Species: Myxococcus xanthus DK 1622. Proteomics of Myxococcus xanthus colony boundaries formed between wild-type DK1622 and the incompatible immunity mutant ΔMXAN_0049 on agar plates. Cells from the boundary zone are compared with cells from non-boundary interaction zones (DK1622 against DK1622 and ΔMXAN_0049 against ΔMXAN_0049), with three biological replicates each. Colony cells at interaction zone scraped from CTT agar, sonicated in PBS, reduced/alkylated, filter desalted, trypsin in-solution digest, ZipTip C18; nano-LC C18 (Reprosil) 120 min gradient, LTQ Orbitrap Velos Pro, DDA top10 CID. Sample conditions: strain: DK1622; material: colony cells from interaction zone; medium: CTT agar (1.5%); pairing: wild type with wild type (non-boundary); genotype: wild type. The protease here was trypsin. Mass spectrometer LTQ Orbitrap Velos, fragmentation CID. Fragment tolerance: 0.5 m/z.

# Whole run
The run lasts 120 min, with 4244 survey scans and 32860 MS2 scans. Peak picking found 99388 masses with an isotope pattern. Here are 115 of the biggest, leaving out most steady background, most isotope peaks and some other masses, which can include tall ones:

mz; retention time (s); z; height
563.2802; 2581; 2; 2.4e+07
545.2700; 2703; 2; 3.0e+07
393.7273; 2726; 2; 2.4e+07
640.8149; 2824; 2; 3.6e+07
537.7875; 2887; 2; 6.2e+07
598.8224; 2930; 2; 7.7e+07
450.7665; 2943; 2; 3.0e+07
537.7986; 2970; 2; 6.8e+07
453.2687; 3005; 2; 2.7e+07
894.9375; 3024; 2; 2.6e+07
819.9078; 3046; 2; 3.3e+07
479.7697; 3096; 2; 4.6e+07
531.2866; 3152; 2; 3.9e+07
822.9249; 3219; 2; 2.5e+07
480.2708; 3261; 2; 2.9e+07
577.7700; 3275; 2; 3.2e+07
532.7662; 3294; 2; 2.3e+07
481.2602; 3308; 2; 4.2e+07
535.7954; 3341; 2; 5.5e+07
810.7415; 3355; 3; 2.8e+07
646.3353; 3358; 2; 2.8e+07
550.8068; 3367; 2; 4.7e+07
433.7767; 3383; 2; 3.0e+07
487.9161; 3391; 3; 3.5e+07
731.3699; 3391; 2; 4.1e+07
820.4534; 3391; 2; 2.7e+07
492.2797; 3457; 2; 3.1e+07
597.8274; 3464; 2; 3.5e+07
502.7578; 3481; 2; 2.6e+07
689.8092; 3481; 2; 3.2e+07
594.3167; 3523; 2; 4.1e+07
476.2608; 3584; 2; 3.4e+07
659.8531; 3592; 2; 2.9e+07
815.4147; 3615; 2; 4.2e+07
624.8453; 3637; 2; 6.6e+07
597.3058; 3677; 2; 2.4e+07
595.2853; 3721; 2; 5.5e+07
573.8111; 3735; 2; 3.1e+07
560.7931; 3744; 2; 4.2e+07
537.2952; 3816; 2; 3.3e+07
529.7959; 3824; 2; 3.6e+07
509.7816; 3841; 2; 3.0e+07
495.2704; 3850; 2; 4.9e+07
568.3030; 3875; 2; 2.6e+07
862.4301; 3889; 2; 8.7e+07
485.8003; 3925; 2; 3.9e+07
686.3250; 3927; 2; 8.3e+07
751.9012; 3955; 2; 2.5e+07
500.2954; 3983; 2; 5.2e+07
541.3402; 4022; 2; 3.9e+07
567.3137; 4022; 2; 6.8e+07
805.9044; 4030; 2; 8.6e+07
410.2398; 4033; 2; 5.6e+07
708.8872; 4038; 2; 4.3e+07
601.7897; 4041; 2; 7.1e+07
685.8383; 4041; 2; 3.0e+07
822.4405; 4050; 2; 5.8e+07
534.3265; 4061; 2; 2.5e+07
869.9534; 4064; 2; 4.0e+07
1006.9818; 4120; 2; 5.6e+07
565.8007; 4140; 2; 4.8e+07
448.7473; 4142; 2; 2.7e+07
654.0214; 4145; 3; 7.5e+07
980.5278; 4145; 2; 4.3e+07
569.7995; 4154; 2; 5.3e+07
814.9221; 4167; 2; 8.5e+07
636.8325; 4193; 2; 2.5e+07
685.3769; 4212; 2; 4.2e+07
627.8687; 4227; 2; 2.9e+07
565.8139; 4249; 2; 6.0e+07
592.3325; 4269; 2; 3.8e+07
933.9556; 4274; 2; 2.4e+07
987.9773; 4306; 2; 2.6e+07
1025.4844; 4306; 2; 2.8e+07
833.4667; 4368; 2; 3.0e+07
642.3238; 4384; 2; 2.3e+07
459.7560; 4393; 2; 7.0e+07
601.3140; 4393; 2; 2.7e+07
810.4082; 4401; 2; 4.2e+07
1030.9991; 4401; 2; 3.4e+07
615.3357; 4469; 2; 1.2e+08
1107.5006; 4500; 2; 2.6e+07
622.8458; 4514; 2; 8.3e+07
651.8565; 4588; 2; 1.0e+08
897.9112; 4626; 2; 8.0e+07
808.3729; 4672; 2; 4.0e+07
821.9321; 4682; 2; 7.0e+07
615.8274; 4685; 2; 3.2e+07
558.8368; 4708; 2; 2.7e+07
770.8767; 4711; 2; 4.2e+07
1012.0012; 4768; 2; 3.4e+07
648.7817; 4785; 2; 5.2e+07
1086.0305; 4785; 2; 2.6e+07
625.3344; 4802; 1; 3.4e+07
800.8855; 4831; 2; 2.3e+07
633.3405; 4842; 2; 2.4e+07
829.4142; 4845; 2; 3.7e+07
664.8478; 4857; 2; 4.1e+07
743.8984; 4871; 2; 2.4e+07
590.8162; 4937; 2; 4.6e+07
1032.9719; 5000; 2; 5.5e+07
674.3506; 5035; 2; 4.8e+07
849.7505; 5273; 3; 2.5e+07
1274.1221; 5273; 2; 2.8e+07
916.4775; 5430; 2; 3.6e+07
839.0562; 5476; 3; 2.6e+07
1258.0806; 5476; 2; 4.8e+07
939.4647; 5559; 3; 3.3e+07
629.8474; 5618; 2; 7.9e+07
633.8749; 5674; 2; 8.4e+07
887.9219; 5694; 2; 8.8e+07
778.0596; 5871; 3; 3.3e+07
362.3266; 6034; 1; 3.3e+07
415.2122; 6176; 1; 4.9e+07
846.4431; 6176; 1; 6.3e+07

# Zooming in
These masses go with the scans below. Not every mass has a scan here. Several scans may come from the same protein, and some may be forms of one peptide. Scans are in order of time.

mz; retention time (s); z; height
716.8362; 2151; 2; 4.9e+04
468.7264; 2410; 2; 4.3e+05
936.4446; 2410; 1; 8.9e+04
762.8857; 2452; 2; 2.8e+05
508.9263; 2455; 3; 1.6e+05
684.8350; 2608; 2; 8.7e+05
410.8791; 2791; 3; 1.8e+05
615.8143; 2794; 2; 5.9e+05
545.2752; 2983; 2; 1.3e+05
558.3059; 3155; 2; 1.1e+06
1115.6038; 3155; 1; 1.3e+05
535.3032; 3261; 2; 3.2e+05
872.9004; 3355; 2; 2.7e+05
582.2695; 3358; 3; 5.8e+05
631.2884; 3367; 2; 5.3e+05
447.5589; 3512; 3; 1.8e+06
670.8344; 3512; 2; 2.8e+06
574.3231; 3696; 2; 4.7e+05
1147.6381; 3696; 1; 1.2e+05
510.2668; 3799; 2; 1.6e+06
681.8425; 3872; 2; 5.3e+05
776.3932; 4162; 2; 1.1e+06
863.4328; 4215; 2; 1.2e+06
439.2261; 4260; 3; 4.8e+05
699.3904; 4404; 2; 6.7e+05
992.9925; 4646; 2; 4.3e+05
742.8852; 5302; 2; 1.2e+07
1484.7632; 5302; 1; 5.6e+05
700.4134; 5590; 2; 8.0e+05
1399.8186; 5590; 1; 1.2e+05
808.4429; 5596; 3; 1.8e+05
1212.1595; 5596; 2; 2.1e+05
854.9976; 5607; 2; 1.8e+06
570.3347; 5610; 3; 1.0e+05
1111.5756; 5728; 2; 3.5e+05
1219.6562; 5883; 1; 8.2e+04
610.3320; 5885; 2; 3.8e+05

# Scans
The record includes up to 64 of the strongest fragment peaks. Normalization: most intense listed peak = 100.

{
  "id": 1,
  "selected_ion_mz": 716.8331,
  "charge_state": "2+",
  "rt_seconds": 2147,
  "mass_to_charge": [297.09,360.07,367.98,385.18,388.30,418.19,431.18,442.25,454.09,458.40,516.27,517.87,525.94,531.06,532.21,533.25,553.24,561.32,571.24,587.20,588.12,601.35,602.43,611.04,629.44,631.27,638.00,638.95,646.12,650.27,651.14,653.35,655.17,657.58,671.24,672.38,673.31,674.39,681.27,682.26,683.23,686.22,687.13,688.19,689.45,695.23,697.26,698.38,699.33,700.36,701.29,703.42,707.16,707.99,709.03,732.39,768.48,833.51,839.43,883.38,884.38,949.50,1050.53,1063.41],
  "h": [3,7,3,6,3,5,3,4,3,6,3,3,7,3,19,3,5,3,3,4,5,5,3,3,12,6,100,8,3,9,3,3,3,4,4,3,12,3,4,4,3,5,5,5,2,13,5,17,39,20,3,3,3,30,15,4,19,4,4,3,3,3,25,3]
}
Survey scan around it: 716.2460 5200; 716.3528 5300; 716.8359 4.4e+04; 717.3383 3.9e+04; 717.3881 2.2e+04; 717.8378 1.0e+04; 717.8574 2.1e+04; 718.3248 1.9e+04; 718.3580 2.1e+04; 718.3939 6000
Identified fragments: 360.07 y4, 431.18 y5 +A, 532.21 y6 +T, 631.27 y7 +V, 732.39 y8 +T, 833.51 y9 +T, 1063.41 y11 +DD, 638.00 y13++ +PN, 883.38 b9-H2O, 673.31 a7, 707.99 precursor-H2O++, 533.25 y6 isotope
Peptide candidates:
* GTPNDDTTVTAGGAR - almost certain, 99%

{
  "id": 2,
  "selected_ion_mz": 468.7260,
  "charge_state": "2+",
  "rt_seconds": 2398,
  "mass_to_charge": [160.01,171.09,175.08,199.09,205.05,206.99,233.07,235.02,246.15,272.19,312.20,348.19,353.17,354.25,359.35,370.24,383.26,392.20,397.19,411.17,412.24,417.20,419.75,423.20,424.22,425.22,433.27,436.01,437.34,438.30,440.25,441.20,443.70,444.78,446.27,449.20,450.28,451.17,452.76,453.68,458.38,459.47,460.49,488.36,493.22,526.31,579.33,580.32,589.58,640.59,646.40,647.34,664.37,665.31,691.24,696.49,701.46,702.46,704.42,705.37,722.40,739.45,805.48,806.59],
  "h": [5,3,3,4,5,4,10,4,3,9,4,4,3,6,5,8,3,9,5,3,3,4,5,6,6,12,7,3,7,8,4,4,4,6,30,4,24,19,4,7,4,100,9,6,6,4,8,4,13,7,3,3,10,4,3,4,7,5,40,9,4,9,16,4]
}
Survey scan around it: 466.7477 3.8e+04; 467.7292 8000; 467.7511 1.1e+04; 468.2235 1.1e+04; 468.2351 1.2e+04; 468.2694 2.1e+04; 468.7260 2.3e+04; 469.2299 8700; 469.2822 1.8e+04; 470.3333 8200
Identified fragments: 175.08 y1 +R, 246.15 y2 +A, 359.35 y3 +L, 488.36 y4 +E, 589.58 y5 +T, 704.42 y6 +D, 805.48 y7 +T, 233.07 b2 +MT, 348.19 b3 +D, 449.20 b4 +T, 459.47 precursor-H2O++, 705.37 y6 isotope, 806.59 y7 isotope
Peptide candidates:
* MTDTELAR - almost certain, 99%

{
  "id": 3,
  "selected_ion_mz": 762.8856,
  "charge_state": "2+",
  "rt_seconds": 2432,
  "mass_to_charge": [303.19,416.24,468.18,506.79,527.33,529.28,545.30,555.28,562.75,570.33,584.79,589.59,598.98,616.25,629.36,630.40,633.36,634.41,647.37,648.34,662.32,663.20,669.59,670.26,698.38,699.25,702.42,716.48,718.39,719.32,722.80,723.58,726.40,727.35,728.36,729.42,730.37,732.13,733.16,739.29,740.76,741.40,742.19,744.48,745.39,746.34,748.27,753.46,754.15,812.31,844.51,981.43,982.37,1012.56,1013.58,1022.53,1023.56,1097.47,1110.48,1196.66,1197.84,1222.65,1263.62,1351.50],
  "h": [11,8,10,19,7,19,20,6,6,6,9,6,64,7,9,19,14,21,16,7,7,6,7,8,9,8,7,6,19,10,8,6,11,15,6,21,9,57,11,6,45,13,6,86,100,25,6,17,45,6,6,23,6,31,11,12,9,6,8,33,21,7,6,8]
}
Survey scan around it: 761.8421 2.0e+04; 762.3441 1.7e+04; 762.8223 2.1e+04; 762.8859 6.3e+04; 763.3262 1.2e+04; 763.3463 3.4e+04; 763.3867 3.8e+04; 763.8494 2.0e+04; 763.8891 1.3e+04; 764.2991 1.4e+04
Identified fragments: 303.19 y2 +KR, 529.28 y4 +PE, 630.40 y5 +T, 729.42 y6 +V, 844.51 y7 +D, 1012.56 y9 +PA, 506.79 y9++, 1196.66 y11 +PS, 598.98 y11++, 634.41 y12++ +A, 698.38 y14++ +GA, 1222.65 b13, 754.15 precursor-H2O++, 730.37 y6 isotope, 1013.58 y9 isotope, 1197.84 y11 isotope
Peptide candidates:
* EGAAPSPADVTPEKR - almost certain, 99%

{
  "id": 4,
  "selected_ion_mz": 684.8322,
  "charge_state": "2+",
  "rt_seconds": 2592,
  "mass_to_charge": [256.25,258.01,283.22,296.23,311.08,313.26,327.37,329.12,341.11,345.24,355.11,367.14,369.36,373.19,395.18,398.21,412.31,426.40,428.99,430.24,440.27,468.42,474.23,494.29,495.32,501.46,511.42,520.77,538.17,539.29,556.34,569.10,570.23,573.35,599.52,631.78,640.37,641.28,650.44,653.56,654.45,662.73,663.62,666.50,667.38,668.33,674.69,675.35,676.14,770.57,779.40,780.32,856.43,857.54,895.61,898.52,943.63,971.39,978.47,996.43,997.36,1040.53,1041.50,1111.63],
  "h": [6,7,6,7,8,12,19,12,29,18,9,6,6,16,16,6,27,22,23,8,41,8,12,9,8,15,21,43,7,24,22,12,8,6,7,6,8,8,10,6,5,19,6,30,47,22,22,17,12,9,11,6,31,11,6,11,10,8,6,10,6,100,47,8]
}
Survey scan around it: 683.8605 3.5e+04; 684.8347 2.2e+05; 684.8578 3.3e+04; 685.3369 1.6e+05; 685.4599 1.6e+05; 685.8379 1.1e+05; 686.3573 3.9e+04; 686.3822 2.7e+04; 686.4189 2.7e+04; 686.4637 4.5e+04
Against scan 3, this peptide measures about 156.11 Da lighter. Moved by the same mass, divided by the ion's charge: scan 3's y4 to 373.19 (y3 here), y5 to 474.23 (y4 here), y6 to 573.35 (y5 here), y9 to 856.43 (y8 here), y9++ to 428.99 (y8++ here).
Identified fragments: 373.19 y3 +PEK, 474.23 y4 +T, 573.35 y5 +V, 856.43 y8 +PAD, 428.99 y8++, 1040.53 y10 +PS, 520.77 y10++, 1111.63 y11 +A, 258.01 b3 +EGA, 329.12 b4 +A, 996.43 b11, 311.08 b4-H2O, 978.47 b11-H2O, 398.21 a5, 556.34 y11++ or y5-NH3, 857.54 y8 isotope, 997.36 b11 isotope, 1041.50 y10 isotope
Peptide candidates:
* EGAAPSPADVTPEK - almost certain, 99%

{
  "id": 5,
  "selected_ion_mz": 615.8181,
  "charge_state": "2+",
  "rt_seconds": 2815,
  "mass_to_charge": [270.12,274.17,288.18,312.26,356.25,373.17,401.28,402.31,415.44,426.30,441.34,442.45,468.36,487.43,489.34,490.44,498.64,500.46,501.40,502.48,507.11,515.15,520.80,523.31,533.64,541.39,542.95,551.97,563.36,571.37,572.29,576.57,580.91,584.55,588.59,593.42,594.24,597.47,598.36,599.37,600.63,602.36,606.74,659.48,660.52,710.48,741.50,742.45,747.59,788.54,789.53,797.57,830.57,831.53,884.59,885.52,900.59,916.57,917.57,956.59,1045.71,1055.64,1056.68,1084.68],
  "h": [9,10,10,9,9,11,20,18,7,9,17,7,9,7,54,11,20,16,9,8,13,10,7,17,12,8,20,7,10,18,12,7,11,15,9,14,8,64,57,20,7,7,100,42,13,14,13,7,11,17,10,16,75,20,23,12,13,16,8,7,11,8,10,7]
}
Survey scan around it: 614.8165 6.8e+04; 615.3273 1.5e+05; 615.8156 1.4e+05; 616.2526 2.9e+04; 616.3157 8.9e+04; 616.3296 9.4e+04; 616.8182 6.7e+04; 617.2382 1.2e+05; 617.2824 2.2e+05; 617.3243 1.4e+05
Identified fragments: 312.26 y2 +HR, 441.34 y3 +E, 597.47 y5 +GV, 710.48 y6 +L, 797.57 y7 +S, 884.59 y8 +S, 507.11 y9++ +Q, 1056.68 b10, 606.74 precursor-H2O++, 442.45 y3 isotope, 885.52 y8 isotope
Peptide candidates:
* AFQSSLGVEHR - almost certain, 99%

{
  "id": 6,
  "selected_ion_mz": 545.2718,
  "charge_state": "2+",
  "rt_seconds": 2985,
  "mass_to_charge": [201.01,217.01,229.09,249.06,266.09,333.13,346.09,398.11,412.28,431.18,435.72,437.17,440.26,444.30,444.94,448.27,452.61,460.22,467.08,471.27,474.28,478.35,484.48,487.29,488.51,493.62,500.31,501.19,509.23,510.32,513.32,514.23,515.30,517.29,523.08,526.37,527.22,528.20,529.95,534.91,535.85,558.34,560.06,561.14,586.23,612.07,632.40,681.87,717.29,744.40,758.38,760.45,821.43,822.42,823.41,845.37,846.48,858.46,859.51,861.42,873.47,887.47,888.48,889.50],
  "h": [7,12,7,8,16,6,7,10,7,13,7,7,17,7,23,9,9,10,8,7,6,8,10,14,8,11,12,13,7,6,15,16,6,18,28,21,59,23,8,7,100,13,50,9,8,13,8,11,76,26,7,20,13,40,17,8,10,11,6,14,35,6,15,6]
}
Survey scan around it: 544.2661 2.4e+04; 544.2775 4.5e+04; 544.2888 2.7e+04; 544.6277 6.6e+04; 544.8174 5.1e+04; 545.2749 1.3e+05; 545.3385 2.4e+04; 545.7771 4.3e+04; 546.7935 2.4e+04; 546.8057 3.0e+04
Identified fragments: 487.29 y4, 558.34 y5 +A, 744.40 y7 +GE, 873.47 y8 +E, 437.17 y8++, 217.01 b2 +TD, 346.09 b3 +E, 717.29 b7, 514.23 b5-H2O, 535.85 precursor-H2O++, 515.30 b5-H2O isotope
Peptide candidates:
* TDEGEANLLK - highly likely, 95%

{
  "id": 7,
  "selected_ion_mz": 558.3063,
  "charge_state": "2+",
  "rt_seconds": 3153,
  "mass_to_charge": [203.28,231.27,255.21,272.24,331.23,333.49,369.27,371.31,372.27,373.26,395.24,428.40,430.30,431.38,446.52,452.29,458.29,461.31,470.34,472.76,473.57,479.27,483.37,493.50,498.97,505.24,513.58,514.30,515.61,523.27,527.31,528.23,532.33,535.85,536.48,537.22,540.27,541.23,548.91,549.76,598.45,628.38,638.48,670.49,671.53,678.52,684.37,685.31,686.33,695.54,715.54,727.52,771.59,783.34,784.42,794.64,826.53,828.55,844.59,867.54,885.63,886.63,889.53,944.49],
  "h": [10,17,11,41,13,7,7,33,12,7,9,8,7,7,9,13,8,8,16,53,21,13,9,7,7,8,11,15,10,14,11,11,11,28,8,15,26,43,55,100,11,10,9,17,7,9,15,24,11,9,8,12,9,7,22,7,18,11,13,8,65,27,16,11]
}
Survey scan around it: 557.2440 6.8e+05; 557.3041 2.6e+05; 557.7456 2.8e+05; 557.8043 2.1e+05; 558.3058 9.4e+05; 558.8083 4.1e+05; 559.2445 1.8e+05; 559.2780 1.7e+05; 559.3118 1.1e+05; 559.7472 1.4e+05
Identified fragments: 272.24 y2 +PR, 371.31 y3 +V, 470.34 y4 +V, 670.49 y6 +LS, 771.59 y7 +T, 828.55 y8 +G, 885.63 y9 +G, 231.27 b2 +TE, 844.59 b9, 255.21 y2-NH3, 867.54 y9-H2O, 498.97 y10-H2O++, 541.23 b6-H2O, 628.38 b7-H2O, 826.53 b9-H2O, 549.76 precursor-H2O++, 372.27 y3 isotope, 671.53 y6 isotope, 886.63 y9 isotope
Peptide candidates:
* TEGGTLSVVPR - almost certain, 99%

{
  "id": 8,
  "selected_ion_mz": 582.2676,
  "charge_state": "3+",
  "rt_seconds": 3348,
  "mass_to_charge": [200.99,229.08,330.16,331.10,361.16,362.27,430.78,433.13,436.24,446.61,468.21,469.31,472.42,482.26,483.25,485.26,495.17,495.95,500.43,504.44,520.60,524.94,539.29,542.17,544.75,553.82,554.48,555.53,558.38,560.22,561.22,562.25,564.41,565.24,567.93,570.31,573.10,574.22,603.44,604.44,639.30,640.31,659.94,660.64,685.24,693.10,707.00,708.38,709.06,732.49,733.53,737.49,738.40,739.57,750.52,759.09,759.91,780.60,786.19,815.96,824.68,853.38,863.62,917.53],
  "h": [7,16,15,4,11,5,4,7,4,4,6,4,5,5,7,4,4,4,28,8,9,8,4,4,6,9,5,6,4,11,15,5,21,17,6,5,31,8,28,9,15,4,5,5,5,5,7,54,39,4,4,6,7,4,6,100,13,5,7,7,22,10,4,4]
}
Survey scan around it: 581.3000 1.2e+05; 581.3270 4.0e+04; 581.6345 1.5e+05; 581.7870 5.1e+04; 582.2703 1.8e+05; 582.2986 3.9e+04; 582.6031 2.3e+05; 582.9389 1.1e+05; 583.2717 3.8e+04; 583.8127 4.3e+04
Identified fragments: 361.16 y3 +ADR, 639.30 y5 +YD, 738.40 y6 +V, 853.38 y7 +D, 567.93 y10++ +SGH, 603.44 y11++ +A, 659.94 y12++ +L, 708.38 y13++ +P, 759.09 y14++ +T, 824.68 y15++ +M, 229.08 b2 +PM, 330.16 b3 +T, 504.44 b10++, 553.82 b11++ +V, 640.31 y5 isotope, 739.57 y6 isotope
Peptide candidates:
* PMTPLASGHDVYDADR - almost certain, 99%

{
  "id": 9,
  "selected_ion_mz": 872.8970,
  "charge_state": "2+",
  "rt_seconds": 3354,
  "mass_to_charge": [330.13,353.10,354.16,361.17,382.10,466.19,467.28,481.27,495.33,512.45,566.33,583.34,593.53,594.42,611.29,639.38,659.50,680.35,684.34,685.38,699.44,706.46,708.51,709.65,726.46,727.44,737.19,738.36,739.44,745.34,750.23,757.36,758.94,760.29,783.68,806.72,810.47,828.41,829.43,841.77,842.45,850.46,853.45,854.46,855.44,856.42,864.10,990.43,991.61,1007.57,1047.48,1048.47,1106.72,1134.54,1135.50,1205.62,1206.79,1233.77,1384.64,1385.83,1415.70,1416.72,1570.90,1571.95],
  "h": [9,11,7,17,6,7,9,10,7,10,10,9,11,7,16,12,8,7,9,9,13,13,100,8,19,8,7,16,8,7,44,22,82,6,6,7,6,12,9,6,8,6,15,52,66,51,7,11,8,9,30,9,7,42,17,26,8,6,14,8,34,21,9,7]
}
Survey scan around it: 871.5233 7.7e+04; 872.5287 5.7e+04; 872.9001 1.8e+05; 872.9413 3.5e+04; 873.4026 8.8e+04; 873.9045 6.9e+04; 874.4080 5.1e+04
Same neutral mass as scan 8, at another charge and at about the same time. Shared peaks include scan 8's b3, y3, y5, y6, y7, y13++ and y14++.
Identified fragments: 361.17 y3 +ADR, 639.38 y5 +YD, 738.36 y6 +V, 853.45 y7 +D, 990.43 y8 +H, 1047.48 y9 +G, 1134.54 y10 +S, 1205.62 y11 +A, 1415.70 y13 +PL, 708.51 y13++, 758.94 y14++ +T, 330.13 b3 +PMT, 611.29 b6 +PLA, 1007.57 b10, 1106.72 b11 +V, 1384.64 b13 +YD, 699.44 y13-H2O++, 680.35 b7-H2O, 583.34 a6, 864.10 precursor-H2O++, 739.44 y6 isotope, 991.61 y8 isotope, 1048.47 y9 isotope, 1135.50 y10 isotope, 1206.79 y11 isotope, 1385.83 b13 isotope, 1416.72 y13 isotope
Peptide candidates:
* PMTPLASGHDVYDADR - almost certain, 99%

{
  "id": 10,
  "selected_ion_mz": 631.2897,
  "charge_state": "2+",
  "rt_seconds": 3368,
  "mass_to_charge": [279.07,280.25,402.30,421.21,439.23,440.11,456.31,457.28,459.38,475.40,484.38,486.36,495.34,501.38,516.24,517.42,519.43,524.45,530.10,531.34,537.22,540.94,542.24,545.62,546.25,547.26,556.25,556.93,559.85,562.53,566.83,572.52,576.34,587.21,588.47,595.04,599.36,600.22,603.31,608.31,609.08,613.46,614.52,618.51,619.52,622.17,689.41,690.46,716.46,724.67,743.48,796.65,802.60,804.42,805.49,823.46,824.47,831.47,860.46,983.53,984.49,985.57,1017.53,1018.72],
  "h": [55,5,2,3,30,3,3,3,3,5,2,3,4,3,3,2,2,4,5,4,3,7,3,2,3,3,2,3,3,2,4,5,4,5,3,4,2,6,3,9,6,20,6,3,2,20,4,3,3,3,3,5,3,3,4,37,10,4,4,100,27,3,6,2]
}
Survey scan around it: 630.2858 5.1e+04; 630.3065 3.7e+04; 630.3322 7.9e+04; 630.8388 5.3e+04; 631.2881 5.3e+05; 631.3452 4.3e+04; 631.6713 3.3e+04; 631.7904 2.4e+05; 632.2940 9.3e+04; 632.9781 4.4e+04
Identified fragments: 279.07 y2 +PY, 439.23 y3 +C(cam), 804.42 y6 +HEV, 1017.53 y9 +AAA, 823.46 b8, 983.53 b9 +C(cam), 421.21 y3-H2O, 805.49 b8-H2O, 622.17 precursor-H2O++, 440.11 y3 isotope, 824.47 b8 isotope, 984.49 b9 isotope, 1018.72 y9 isotope
Peptide candidates:
* LMAAAHEVC(cam)PY - almost certain, 99%

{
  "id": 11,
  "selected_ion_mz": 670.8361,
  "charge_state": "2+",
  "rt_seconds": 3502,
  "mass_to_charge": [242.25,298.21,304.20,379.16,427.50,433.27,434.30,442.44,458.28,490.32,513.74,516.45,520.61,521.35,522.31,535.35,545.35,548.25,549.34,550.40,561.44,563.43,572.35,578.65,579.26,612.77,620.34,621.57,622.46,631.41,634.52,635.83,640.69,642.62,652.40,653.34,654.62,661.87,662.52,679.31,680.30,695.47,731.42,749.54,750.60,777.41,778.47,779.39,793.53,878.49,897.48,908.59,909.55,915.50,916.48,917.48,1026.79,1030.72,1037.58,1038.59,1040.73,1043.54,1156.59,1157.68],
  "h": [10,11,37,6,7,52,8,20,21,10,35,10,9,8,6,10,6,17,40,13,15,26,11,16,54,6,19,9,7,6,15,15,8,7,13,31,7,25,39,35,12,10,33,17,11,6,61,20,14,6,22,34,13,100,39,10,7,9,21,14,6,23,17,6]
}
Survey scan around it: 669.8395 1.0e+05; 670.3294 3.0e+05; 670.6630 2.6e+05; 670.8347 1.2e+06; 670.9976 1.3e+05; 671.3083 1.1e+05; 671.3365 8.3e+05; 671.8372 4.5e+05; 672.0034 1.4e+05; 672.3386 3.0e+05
Identified fragments: 304.20 y2 +ER, 433.27 y3 +E, 548.25 y4 +D, 679.31 y5 +M, 778.47 y6 +V, 915.50 y7 +H, 458.28 y7++, 1043.54 y8 +Q, 1156.59 y9 +L, 579.26 y9++, 298.21 b3 +AIL, 563.43 b5 +QH, 793.53 b7 +VM, 908.59 b8 +D, 1037.58 b9 +E, 897.48 y7-H2O, 545.35 b5-H2O, 634.52 a6, 661.87 precursor-H2O++, 434.30 y3 isotope, 680.30 y5 isotope, 779.39 y6 isotope, 909.55 b8 isotope, 916.48 y7 isotope, 1038.59 b9 isotope, 1157.68 y9 isotope
Peptide candidates:
* AILQHVMDEER - almost certain, 99%

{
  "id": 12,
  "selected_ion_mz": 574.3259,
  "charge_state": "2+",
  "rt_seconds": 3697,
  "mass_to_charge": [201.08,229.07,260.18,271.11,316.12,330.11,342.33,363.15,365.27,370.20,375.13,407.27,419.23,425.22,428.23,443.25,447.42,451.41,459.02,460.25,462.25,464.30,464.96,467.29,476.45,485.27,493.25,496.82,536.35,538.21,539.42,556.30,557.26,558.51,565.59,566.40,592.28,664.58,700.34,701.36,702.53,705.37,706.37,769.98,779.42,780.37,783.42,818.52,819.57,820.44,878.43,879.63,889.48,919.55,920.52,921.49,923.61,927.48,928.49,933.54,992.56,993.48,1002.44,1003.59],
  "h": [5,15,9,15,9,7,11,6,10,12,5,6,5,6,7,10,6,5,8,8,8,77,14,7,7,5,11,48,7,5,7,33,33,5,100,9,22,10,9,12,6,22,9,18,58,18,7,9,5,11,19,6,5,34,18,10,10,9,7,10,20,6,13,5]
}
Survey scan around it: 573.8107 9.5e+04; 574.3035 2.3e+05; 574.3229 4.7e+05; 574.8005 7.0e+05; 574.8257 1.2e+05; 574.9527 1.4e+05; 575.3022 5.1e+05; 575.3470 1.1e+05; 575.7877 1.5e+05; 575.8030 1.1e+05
Identified fragments: 365.27 y3 +SMK, 493.25 y4 +Q, 592.28 y5 +V, 705.37 y6 +I, 818.52 y7 +L, 919.55 y8 +T, 229.07 b2 +VE, 330.11 b3 +T, 443.25 b4 +L, 556.30 b5 +I, 783.42 b7 +VQ, 260.18 y2-H2O, 425.22 b4-H2O, 538.21 b5-H2O, 201.08 a2, 565.59 precursor-H2O++, 706.37 y6 isotope, 819.57 y7 isotope, 920.52 y8 isotope
Peptide candidates:
* VETLIVQSMK - almost certain, 99%

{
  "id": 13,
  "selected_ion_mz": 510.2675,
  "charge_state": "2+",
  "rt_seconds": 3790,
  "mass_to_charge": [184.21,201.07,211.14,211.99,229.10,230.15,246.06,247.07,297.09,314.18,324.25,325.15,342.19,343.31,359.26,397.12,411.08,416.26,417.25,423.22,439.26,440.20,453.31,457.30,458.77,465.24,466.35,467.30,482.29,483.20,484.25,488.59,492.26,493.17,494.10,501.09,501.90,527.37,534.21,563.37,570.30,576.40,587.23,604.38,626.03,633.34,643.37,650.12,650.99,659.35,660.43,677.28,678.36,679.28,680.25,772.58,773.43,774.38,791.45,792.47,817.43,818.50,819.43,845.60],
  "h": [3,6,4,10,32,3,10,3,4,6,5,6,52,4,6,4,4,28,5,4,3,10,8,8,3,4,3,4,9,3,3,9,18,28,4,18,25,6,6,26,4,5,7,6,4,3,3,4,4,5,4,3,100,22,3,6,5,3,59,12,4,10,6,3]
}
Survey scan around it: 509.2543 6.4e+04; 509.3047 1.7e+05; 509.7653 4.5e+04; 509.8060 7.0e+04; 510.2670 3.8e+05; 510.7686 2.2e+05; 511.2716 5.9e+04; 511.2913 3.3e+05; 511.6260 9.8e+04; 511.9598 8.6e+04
Identified fragments: 246.06 y2 +AR, 359.26 y3 +L, 416.26 y4 +G, 563.37 y5 +F, 678.36 y6 +D, 791.45 y7 +I, 453.31 y8++ +N, 229.10 b2 +NN, 342.19 b3 +I, 457.30 b4 +D, 604.38 b5 +F, 211.14 b2-H2O, 211.99 b2-NH3, 324.25 b3-H2O, 325.15 b3-NH3, 439.26 b4-H2O, 440.20 b4-NH3, 587.23 b5-NH3, 643.37 b6-H2O, 201.07 a2, 314.18 a3, 633.34 a6, 817.43 a8, 501.09 precursor-H2O++, 417.25 y4 isotope, 679.28 y6 isotope, 792.47 y7 isotope
Peptide candidates:
* NNIDFGLAR - almost certain, 99%

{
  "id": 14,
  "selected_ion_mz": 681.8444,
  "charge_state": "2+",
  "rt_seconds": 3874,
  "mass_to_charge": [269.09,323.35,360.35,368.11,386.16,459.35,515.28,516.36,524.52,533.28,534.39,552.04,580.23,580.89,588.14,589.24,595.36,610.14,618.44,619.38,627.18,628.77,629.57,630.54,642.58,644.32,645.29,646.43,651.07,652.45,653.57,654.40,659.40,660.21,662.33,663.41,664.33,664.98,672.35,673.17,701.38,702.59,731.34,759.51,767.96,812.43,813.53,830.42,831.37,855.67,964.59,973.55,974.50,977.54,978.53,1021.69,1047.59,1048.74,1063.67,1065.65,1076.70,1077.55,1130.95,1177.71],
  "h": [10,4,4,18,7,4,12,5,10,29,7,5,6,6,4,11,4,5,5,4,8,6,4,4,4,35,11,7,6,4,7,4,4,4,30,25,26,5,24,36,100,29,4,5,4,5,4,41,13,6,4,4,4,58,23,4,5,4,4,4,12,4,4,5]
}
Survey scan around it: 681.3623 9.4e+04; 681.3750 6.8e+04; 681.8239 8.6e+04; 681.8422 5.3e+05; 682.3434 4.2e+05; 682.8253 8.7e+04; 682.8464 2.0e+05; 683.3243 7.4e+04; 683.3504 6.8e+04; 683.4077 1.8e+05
Identified fragments: 701.38 y7, 830.42 y8 +E, 977.54 y9 +F, 1076.70 y10 +V, 1177.71 y11 +T, 589.24 y11++, 386.16 b4, 662.33 b6 +FE, 759.51 b7 +P, 269.09 b3-H2O, 368.11 b4-H2O, 644.32 b6-H2O, 731.34 a7, 515.28 b5-H2O or y5-H2O, 533.28 b5 or y5, 673.17 precursor-H2O++, 831.37 y8 isotope, 978.53 y9 isotope, 1077.55 y10 isotope
Peptide candidates:
* GQTVFEPAPGGFR - almost certain, 99%

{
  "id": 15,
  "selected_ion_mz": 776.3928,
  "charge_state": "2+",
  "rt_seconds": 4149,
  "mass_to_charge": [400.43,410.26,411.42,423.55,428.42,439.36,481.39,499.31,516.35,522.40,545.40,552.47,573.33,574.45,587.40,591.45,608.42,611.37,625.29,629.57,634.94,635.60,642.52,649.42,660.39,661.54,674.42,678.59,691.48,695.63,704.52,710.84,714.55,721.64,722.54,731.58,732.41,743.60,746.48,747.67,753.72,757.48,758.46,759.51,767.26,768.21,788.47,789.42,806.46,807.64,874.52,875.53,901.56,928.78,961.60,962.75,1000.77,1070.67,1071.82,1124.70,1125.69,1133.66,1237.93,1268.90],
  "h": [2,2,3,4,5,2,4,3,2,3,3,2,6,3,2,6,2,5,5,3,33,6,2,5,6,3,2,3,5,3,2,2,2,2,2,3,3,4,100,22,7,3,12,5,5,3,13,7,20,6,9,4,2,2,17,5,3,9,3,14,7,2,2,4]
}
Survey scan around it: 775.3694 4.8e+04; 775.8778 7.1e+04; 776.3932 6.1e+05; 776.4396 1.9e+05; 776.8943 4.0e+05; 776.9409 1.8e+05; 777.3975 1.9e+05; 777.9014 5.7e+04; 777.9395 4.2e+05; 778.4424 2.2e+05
Identified fragments: 552.47 y4, 649.42 y5 +P, 746.48 y6 +P, 874.52 y7 +Q, 961.60 y8 +S, 481.39 y8++, 1124.70 y9 +Y, 704.52 y12++ +LGL, 428.42 b5, 591.45 b6 +Y, 678.59 b7 +S, 806.46 b8 +Q, 410.26 b5-H2O, 573.33 b6-H2O, 660.39 b7-H2O, 788.47 b8-H2O, 400.43 a5, 574.45 b6-H2O isotope, 661.54 b7-H2O isotope, 747.67 y6 isotope, 807.64 b8 isotope, 962.75 y8 isotope, 1125.69 y9 isotope
Peptide candidates:
* GSLGLYSQPPETFR - almost certain, 99%

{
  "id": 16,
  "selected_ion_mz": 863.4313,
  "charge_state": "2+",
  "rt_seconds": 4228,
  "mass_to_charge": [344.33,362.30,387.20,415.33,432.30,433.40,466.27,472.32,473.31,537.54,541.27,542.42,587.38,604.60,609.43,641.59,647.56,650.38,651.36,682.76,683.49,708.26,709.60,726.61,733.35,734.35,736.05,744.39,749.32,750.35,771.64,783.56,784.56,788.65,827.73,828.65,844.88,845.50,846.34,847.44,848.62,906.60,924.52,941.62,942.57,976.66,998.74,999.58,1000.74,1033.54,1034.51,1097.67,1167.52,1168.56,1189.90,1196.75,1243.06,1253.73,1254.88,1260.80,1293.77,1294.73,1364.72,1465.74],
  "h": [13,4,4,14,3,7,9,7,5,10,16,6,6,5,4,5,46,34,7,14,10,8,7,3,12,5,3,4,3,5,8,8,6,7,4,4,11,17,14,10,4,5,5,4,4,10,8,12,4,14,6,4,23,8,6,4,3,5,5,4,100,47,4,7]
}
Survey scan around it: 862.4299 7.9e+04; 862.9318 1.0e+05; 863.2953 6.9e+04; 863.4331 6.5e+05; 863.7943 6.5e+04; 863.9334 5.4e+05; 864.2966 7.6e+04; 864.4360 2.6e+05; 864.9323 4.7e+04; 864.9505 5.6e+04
Identified fragments: 466.27 y3 +YQR, 537.54 y4 +A, 650.38 y5 +L, 976.66 y8 +NPD, 1033.54 y9 +G, 1196.75 y10 +Y, 1293.77 y11 +P, 647.56 y11++, 1364.72 y12 +A, 682.76 y12++, 1465.74 y13 +T, 362.30 b3 +FIT, 433.40 b4 +A, 750.35 b7 +PYG, 1260.80 b12, 845.50 y7-NH3, 344.33 b3-H2O, 415.33 b4-H2O, 651.36 y5 isotope, 1034.51 y9 isotope, 1294.73 y11 isotope
Peptide candidates:
* FITAPYGNPDLAYQR - almost certain, 99%

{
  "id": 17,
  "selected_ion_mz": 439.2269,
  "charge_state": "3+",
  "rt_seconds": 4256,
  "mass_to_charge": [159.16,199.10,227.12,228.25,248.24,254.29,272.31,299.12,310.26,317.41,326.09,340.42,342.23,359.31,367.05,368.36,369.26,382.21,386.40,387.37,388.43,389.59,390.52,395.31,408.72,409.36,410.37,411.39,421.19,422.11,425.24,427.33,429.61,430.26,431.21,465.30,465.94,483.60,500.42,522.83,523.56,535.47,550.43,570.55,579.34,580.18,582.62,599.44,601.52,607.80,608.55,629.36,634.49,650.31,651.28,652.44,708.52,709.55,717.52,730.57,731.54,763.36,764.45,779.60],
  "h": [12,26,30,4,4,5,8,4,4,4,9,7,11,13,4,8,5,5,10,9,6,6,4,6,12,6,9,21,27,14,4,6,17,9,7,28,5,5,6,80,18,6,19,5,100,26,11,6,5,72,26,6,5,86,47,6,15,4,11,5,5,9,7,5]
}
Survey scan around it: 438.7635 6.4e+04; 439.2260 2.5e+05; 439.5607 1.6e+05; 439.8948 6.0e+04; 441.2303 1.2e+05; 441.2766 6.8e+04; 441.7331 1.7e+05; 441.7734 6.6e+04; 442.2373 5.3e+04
Identified fragments: 717.52 y5, 359.31 y5++, 408.72 y6++ +V, 465.30 y7++ +L, 522.83 y8++ +D, 579.34 y9++ +L, 607.80 y10++ +G, 159.16 b2 +TG, 272.31 b3 +L, 500.42 b5 +DL
Peptide candidates:
* TGLDLVFEHER - more likely than not, 75%
* TGLDIVFEHER - less likely, 25%
These differ only by I and L, which have the same mass.

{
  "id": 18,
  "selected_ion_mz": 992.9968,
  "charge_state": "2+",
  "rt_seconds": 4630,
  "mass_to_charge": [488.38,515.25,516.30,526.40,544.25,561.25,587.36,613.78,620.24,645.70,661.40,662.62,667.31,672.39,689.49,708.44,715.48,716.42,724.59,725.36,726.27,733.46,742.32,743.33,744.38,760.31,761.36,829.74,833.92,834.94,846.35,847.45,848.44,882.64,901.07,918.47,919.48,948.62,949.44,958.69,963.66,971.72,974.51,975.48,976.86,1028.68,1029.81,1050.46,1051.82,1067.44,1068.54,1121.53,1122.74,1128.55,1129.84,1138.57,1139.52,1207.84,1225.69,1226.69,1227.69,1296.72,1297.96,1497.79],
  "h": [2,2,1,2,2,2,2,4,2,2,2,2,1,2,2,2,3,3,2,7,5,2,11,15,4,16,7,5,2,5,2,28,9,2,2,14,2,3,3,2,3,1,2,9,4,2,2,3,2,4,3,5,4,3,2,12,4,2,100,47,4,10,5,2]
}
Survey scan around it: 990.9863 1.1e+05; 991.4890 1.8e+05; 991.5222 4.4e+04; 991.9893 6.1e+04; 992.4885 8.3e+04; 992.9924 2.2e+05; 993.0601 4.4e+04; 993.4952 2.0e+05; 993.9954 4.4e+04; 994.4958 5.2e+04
Identified fragments: 587.36 y5, 847.45 y7 +PY, 918.47 y8 +A, 1128.55 y10 +PL, 1225.69 y11 +P, 1296.72 y12 +A, 760.31 b7, 1067.44 b10 +PPL, 1138.57 b11 +A, 1497.79 b14 +PYV, 544.25 b5-NH3, 672.39 b6-NH3, 742.32 b7-H2O, 743.33 b7-NH3, 1050.46 b10-NH3, 1121.53 b11-NH3, 744.38 b7-NH3 isotope, 761.36 b7 isotope, 848.44 y7 isotope, 919.48 y8 isotope, 1068.54 b10 isotope, 1139.52 b11 isotope, 1226.69 y11 isotope
Peptide candidates:
* SMDLNQAPPLAPYVDTPR - almost certain, 99%

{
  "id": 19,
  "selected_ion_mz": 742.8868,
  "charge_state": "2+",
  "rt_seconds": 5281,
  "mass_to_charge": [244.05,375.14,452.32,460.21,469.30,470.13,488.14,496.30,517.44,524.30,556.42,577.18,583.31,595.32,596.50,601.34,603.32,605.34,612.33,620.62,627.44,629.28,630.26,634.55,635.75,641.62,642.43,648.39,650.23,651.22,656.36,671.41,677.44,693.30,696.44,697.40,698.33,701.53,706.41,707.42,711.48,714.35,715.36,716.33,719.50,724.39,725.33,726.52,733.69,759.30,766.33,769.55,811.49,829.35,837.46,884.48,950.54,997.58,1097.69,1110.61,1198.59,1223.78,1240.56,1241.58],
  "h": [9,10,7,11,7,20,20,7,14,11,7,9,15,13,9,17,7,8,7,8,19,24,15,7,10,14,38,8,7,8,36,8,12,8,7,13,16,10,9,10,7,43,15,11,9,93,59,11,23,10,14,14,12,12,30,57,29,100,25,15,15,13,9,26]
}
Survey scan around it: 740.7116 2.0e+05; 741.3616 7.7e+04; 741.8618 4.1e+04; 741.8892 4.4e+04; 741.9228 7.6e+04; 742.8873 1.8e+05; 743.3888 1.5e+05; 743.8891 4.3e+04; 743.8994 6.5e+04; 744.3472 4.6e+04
Identified fragments: 244.05 y2 +PK, 375.14 y3 +M, 656.36 y6 +PLA, 769.55 y7 +L, 884.48 y8 +D, 997.58 y9 +L, 488.14 b5, 601.34 b6 +L, 829.35 b8 +DL, 1110.61 b11 +PLA, 1241.58 b12 +M, 470.13 b5-H2O, 583.31 b6-H2O, 698.33 b7-H2O, 460.21 a5
Peptide candidates:
* SEDGVLDLPLAMPK - almost certain, 99%

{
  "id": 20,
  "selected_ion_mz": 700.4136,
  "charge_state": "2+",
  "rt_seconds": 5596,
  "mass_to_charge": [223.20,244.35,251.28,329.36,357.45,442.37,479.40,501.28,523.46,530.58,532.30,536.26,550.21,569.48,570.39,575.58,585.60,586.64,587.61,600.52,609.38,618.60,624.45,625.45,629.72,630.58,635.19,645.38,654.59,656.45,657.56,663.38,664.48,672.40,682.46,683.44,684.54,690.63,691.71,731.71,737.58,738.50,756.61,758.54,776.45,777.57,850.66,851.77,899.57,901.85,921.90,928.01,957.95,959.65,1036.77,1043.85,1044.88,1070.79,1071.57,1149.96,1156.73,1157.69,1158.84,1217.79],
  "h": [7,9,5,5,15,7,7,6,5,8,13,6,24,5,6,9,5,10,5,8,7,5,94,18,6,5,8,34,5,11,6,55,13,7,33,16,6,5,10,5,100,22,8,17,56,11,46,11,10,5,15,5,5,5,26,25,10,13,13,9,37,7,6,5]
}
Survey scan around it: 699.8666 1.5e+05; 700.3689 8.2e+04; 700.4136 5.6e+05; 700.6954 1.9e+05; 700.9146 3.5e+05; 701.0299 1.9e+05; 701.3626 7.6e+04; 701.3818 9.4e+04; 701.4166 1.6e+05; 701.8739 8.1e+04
Identified fragments: 244.35 y2 +PK, 357.45 y3 +L, 624.45 y6 +PAV, 737.58 y7 +L, 850.66 y8 +I, 1036.77 y10 +DA, 1149.96 y11 +I, 575.58 y11++, 251.28 b2 +SY, 479.40 b4 +ID, 550.21 b5 +A, 663.38 b6 +I, 776.45 b7 +L, 1156.73 b11, 532.30 b5-H2O, 645.38 b6-H2O, 758.54 b7-H2O, 223.20 a2, 691.71 precursor-H2O++, 625.45 y6 isotope, 664.48 b6 isotope, 738.50 y7 isotope, 777.57 b7 isotope, 851.77 y8 isotope, 1157.69 b11 isotope
Peptide candidates:
* SYIDAILPAVLPK - almost certain, 99%

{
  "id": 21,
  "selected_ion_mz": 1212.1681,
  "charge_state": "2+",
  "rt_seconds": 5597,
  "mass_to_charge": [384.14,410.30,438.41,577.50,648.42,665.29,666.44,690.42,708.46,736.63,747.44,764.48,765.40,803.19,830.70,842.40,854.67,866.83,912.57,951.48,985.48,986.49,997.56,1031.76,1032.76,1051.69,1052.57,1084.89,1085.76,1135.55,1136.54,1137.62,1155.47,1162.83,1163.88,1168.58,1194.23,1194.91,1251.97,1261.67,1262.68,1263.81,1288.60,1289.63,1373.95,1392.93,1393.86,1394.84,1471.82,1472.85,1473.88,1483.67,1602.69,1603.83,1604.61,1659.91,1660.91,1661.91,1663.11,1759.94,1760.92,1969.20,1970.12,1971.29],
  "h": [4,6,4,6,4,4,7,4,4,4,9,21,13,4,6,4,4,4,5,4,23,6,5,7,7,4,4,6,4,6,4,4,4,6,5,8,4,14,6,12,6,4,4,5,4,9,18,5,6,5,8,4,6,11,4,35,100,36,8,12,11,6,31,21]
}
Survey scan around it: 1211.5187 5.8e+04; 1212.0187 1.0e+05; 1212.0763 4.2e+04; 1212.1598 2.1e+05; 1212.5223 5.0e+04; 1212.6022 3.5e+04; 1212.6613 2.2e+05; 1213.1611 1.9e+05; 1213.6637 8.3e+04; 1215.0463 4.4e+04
Identified fragments: 1051.69 y8, 1261.67 y10 +PI, 1392.93 y11 +M, 1659.91 y14 +PGI, 830.70 y14++, 1969.20 y17 +PIV, 985.48 y17++, 764.48 b8, 1031.76 b11 +PGI, 1162.83 b12 +M, 1473.88 b15 +PIT, 438.41 b5-NH3, 648.42 b7-NH3, 747.44 b8-NH3, 736.63 a8, 765.40 b8 isotope, 1163.88 b12 isotope, 1262.68 y10 isotope
Peptide candidates:
* AGINVPIVPGIMPITNYEQIQR - highly likely, 90%

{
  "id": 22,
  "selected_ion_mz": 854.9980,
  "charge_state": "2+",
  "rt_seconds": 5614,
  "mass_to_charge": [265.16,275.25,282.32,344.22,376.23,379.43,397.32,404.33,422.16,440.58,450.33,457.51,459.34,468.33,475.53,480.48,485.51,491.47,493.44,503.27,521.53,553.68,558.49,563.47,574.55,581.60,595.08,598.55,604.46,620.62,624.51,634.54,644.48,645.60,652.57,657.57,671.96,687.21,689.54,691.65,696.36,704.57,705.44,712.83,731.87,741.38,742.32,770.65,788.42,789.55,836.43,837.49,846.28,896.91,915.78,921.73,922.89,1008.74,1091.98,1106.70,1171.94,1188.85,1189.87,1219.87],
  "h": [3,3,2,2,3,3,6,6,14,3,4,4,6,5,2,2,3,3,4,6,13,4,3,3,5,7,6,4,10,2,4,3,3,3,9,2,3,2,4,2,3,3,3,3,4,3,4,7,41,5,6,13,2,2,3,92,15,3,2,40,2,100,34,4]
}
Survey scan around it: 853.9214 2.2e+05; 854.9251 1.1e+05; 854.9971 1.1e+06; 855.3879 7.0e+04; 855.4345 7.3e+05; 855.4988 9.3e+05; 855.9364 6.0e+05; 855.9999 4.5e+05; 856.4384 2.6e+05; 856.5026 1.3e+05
Identified fragments: 598.55 y6, 921.73 y9 +PIL, 1188.85 y12 +PGI, 422.16 b3 +EYE, 521.53 b4 +V, 788.42 b7 +PGI, 275.25 b2-H2O, 404.33 b3-H2O, 503.27 b4-H2O, 265.16 a2, 493.44 a4, 789.55 b7 isotope, 922.89 y9 isotope, 1189.87 y12 isotope
Peptide candidates:
* EYEVPGIPILPVVGVK - highly likely, 90%

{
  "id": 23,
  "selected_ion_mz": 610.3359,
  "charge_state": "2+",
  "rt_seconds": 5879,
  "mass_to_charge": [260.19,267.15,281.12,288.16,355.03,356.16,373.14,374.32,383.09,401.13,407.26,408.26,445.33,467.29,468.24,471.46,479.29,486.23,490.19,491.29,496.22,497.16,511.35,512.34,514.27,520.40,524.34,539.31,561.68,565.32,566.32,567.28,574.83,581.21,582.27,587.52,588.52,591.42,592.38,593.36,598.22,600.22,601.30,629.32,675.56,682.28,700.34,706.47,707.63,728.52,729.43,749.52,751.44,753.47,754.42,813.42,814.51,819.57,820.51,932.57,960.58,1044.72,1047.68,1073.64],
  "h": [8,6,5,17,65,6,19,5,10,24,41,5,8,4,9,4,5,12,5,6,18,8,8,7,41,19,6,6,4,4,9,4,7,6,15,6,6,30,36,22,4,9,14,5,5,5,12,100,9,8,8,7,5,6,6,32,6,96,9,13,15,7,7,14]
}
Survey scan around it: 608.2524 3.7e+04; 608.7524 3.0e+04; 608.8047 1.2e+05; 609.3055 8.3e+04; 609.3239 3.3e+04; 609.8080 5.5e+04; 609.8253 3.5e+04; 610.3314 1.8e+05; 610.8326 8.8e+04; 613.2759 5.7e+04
Identified fragments: 260.19 y2 +LK, 407.26 y3 +F, 520.40 y4 +L, 591.42 y5 +A, 706.47 y6 +D, 819.57 y7 +L, 932.57 y8 +L, 1047.68 y9 +D, 524.34 y9++, 288.16 b3 +GDD, 401.13 b4 +L, 514.27 b5 +L, 629.32 b6 +D, 700.34 b7 +A, 813.42 b8 +L, 960.58 b9 +F, 1073.64 b10 +L, 383.09 b4-H2O, 496.22 b5-H2O, 682.28 b7-H2O, 373.14 a4, 408.26 y3 isotope, 707.63 y6 isotope, 814.51 b8 isotope, 820.51 y7 isotope
Peptide candidates:
* GDDLLDALFLK - almost certain, 99%

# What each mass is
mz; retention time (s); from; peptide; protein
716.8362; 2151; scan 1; GTPNDDTTVTAGGAR; TonB family protein (Q1DE39)
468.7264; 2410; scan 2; MTDTELAR; encC
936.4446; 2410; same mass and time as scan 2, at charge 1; MTDTELAR; encC
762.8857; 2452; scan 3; EGAAPSPADVTPEKR; encC
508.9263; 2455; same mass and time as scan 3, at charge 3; EGAAPSPADVTPEKR; encC
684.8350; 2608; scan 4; EGAAPSPADVTPEK; encC
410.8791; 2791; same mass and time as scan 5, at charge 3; AFQSSLGVEHR; TonB family protein (Q1DE39)
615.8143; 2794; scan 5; AFQSSLGVEHR; TonB family protein (Q1DE39)
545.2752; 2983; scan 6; TDEGEANLLK; metF
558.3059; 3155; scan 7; TEGGTLSVVPR; TonB family protein (Q1DE39)
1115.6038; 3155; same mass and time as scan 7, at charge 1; TEGGTLSVVPR; TonB family protein (Q1DE39)
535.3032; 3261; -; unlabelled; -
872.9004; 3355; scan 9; PMTPLASGHDVYDADR; TonB family protein (Q1DE39)
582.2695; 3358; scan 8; PMTPLASGHDVYDADR; TonB family protein (Q1DE39)
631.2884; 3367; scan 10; LMAAAHEVC(cam)PY; ohr
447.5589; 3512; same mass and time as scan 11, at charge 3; AILQHVMDEER; encC
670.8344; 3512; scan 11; AILQHVMDEER; encC
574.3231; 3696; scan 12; VETLIVQSMK; phoU
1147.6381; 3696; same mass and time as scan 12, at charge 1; VETLIVQSMK; phoU
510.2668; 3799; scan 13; NNIDFGLAR; TonB family protein (Q1DE39)
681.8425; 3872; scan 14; GQTVFEPAPGGFR; metF
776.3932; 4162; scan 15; GSLGLYSQPPETFR; TonB family protein (Q1DE39)
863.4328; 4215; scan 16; FITAPYGNPDLAYQR; TonB family protein (Q1DE39)
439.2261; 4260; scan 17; TGLDLVFEHER (I or L uncertain); TonB family protein (Q1DE39)
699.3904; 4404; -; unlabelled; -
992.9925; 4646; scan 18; SMDLNQAPPLAPYVDTPR; phoU
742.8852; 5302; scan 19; SEDGVLDLPLAMPK; ohr
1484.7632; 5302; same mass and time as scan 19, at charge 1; SEDGVLDLPLAMPK; ohr
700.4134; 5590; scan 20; SYIDAILPAVLPK; TonB family protein (Q1DE39)
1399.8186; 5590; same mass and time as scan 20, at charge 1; SYIDAILPAVLPK; TonB family protein (Q1DE39)
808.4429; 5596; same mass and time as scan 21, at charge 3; AGINVPIVPGIMPITNYEQIQR; metF
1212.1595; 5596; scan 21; AGINVPIVPGIMPITNYEQIQR; metF
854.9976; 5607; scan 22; EYEVPGIPILPVVGVK; TonB family protein (Q1DE39)
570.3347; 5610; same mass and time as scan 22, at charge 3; EYEVPGIPILPVVGVK; TonB family protein (Q1DE39)
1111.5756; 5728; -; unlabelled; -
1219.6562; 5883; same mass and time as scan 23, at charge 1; GDDLLDALFLK; phoU
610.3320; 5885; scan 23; GDDLLDALFLK; phoU

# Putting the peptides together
- Scans 1, 5, 7, 8, 9, 13, 15, 16, 17, 20 and 22: 10 peptides of TonB family protein (MXAN_0821, Q1DE39). These scans cover residues 400-423, 438-452, 514-522, 548-558, 647-686, 824-839 and 902-917 of its 920 residues.
- Scans 2, 3, 4 and 11: 4 peptides of Encapsulin nanocompartment cargo protein EncC (encC, Q1D3Y8). These scans cover residues 15-22, 52-62 and 108-122 of its 130 residues.
- Scans 6, 14 and 21: 3 peptides of Methylenetetrahydrofolate reductase (metF, Q1D7X5). These scans cover residues 23-32, 113-125 and 197-218 of its 290 residues.
- Scans 10 and 19: 2 peptides of Organic hydroperoxide resistance protein (ohr, Q1DEK0). These scans cover residues 26-39 and 119-129 of its 145 residues.
- Scans 12, 18 and 23: 3 peptides of Phosphate-specific transport system accessory protein PhoU (phoU, Q1D319). These scans cover residues 28-37, 109-126 and 156-166 of its 228 residues.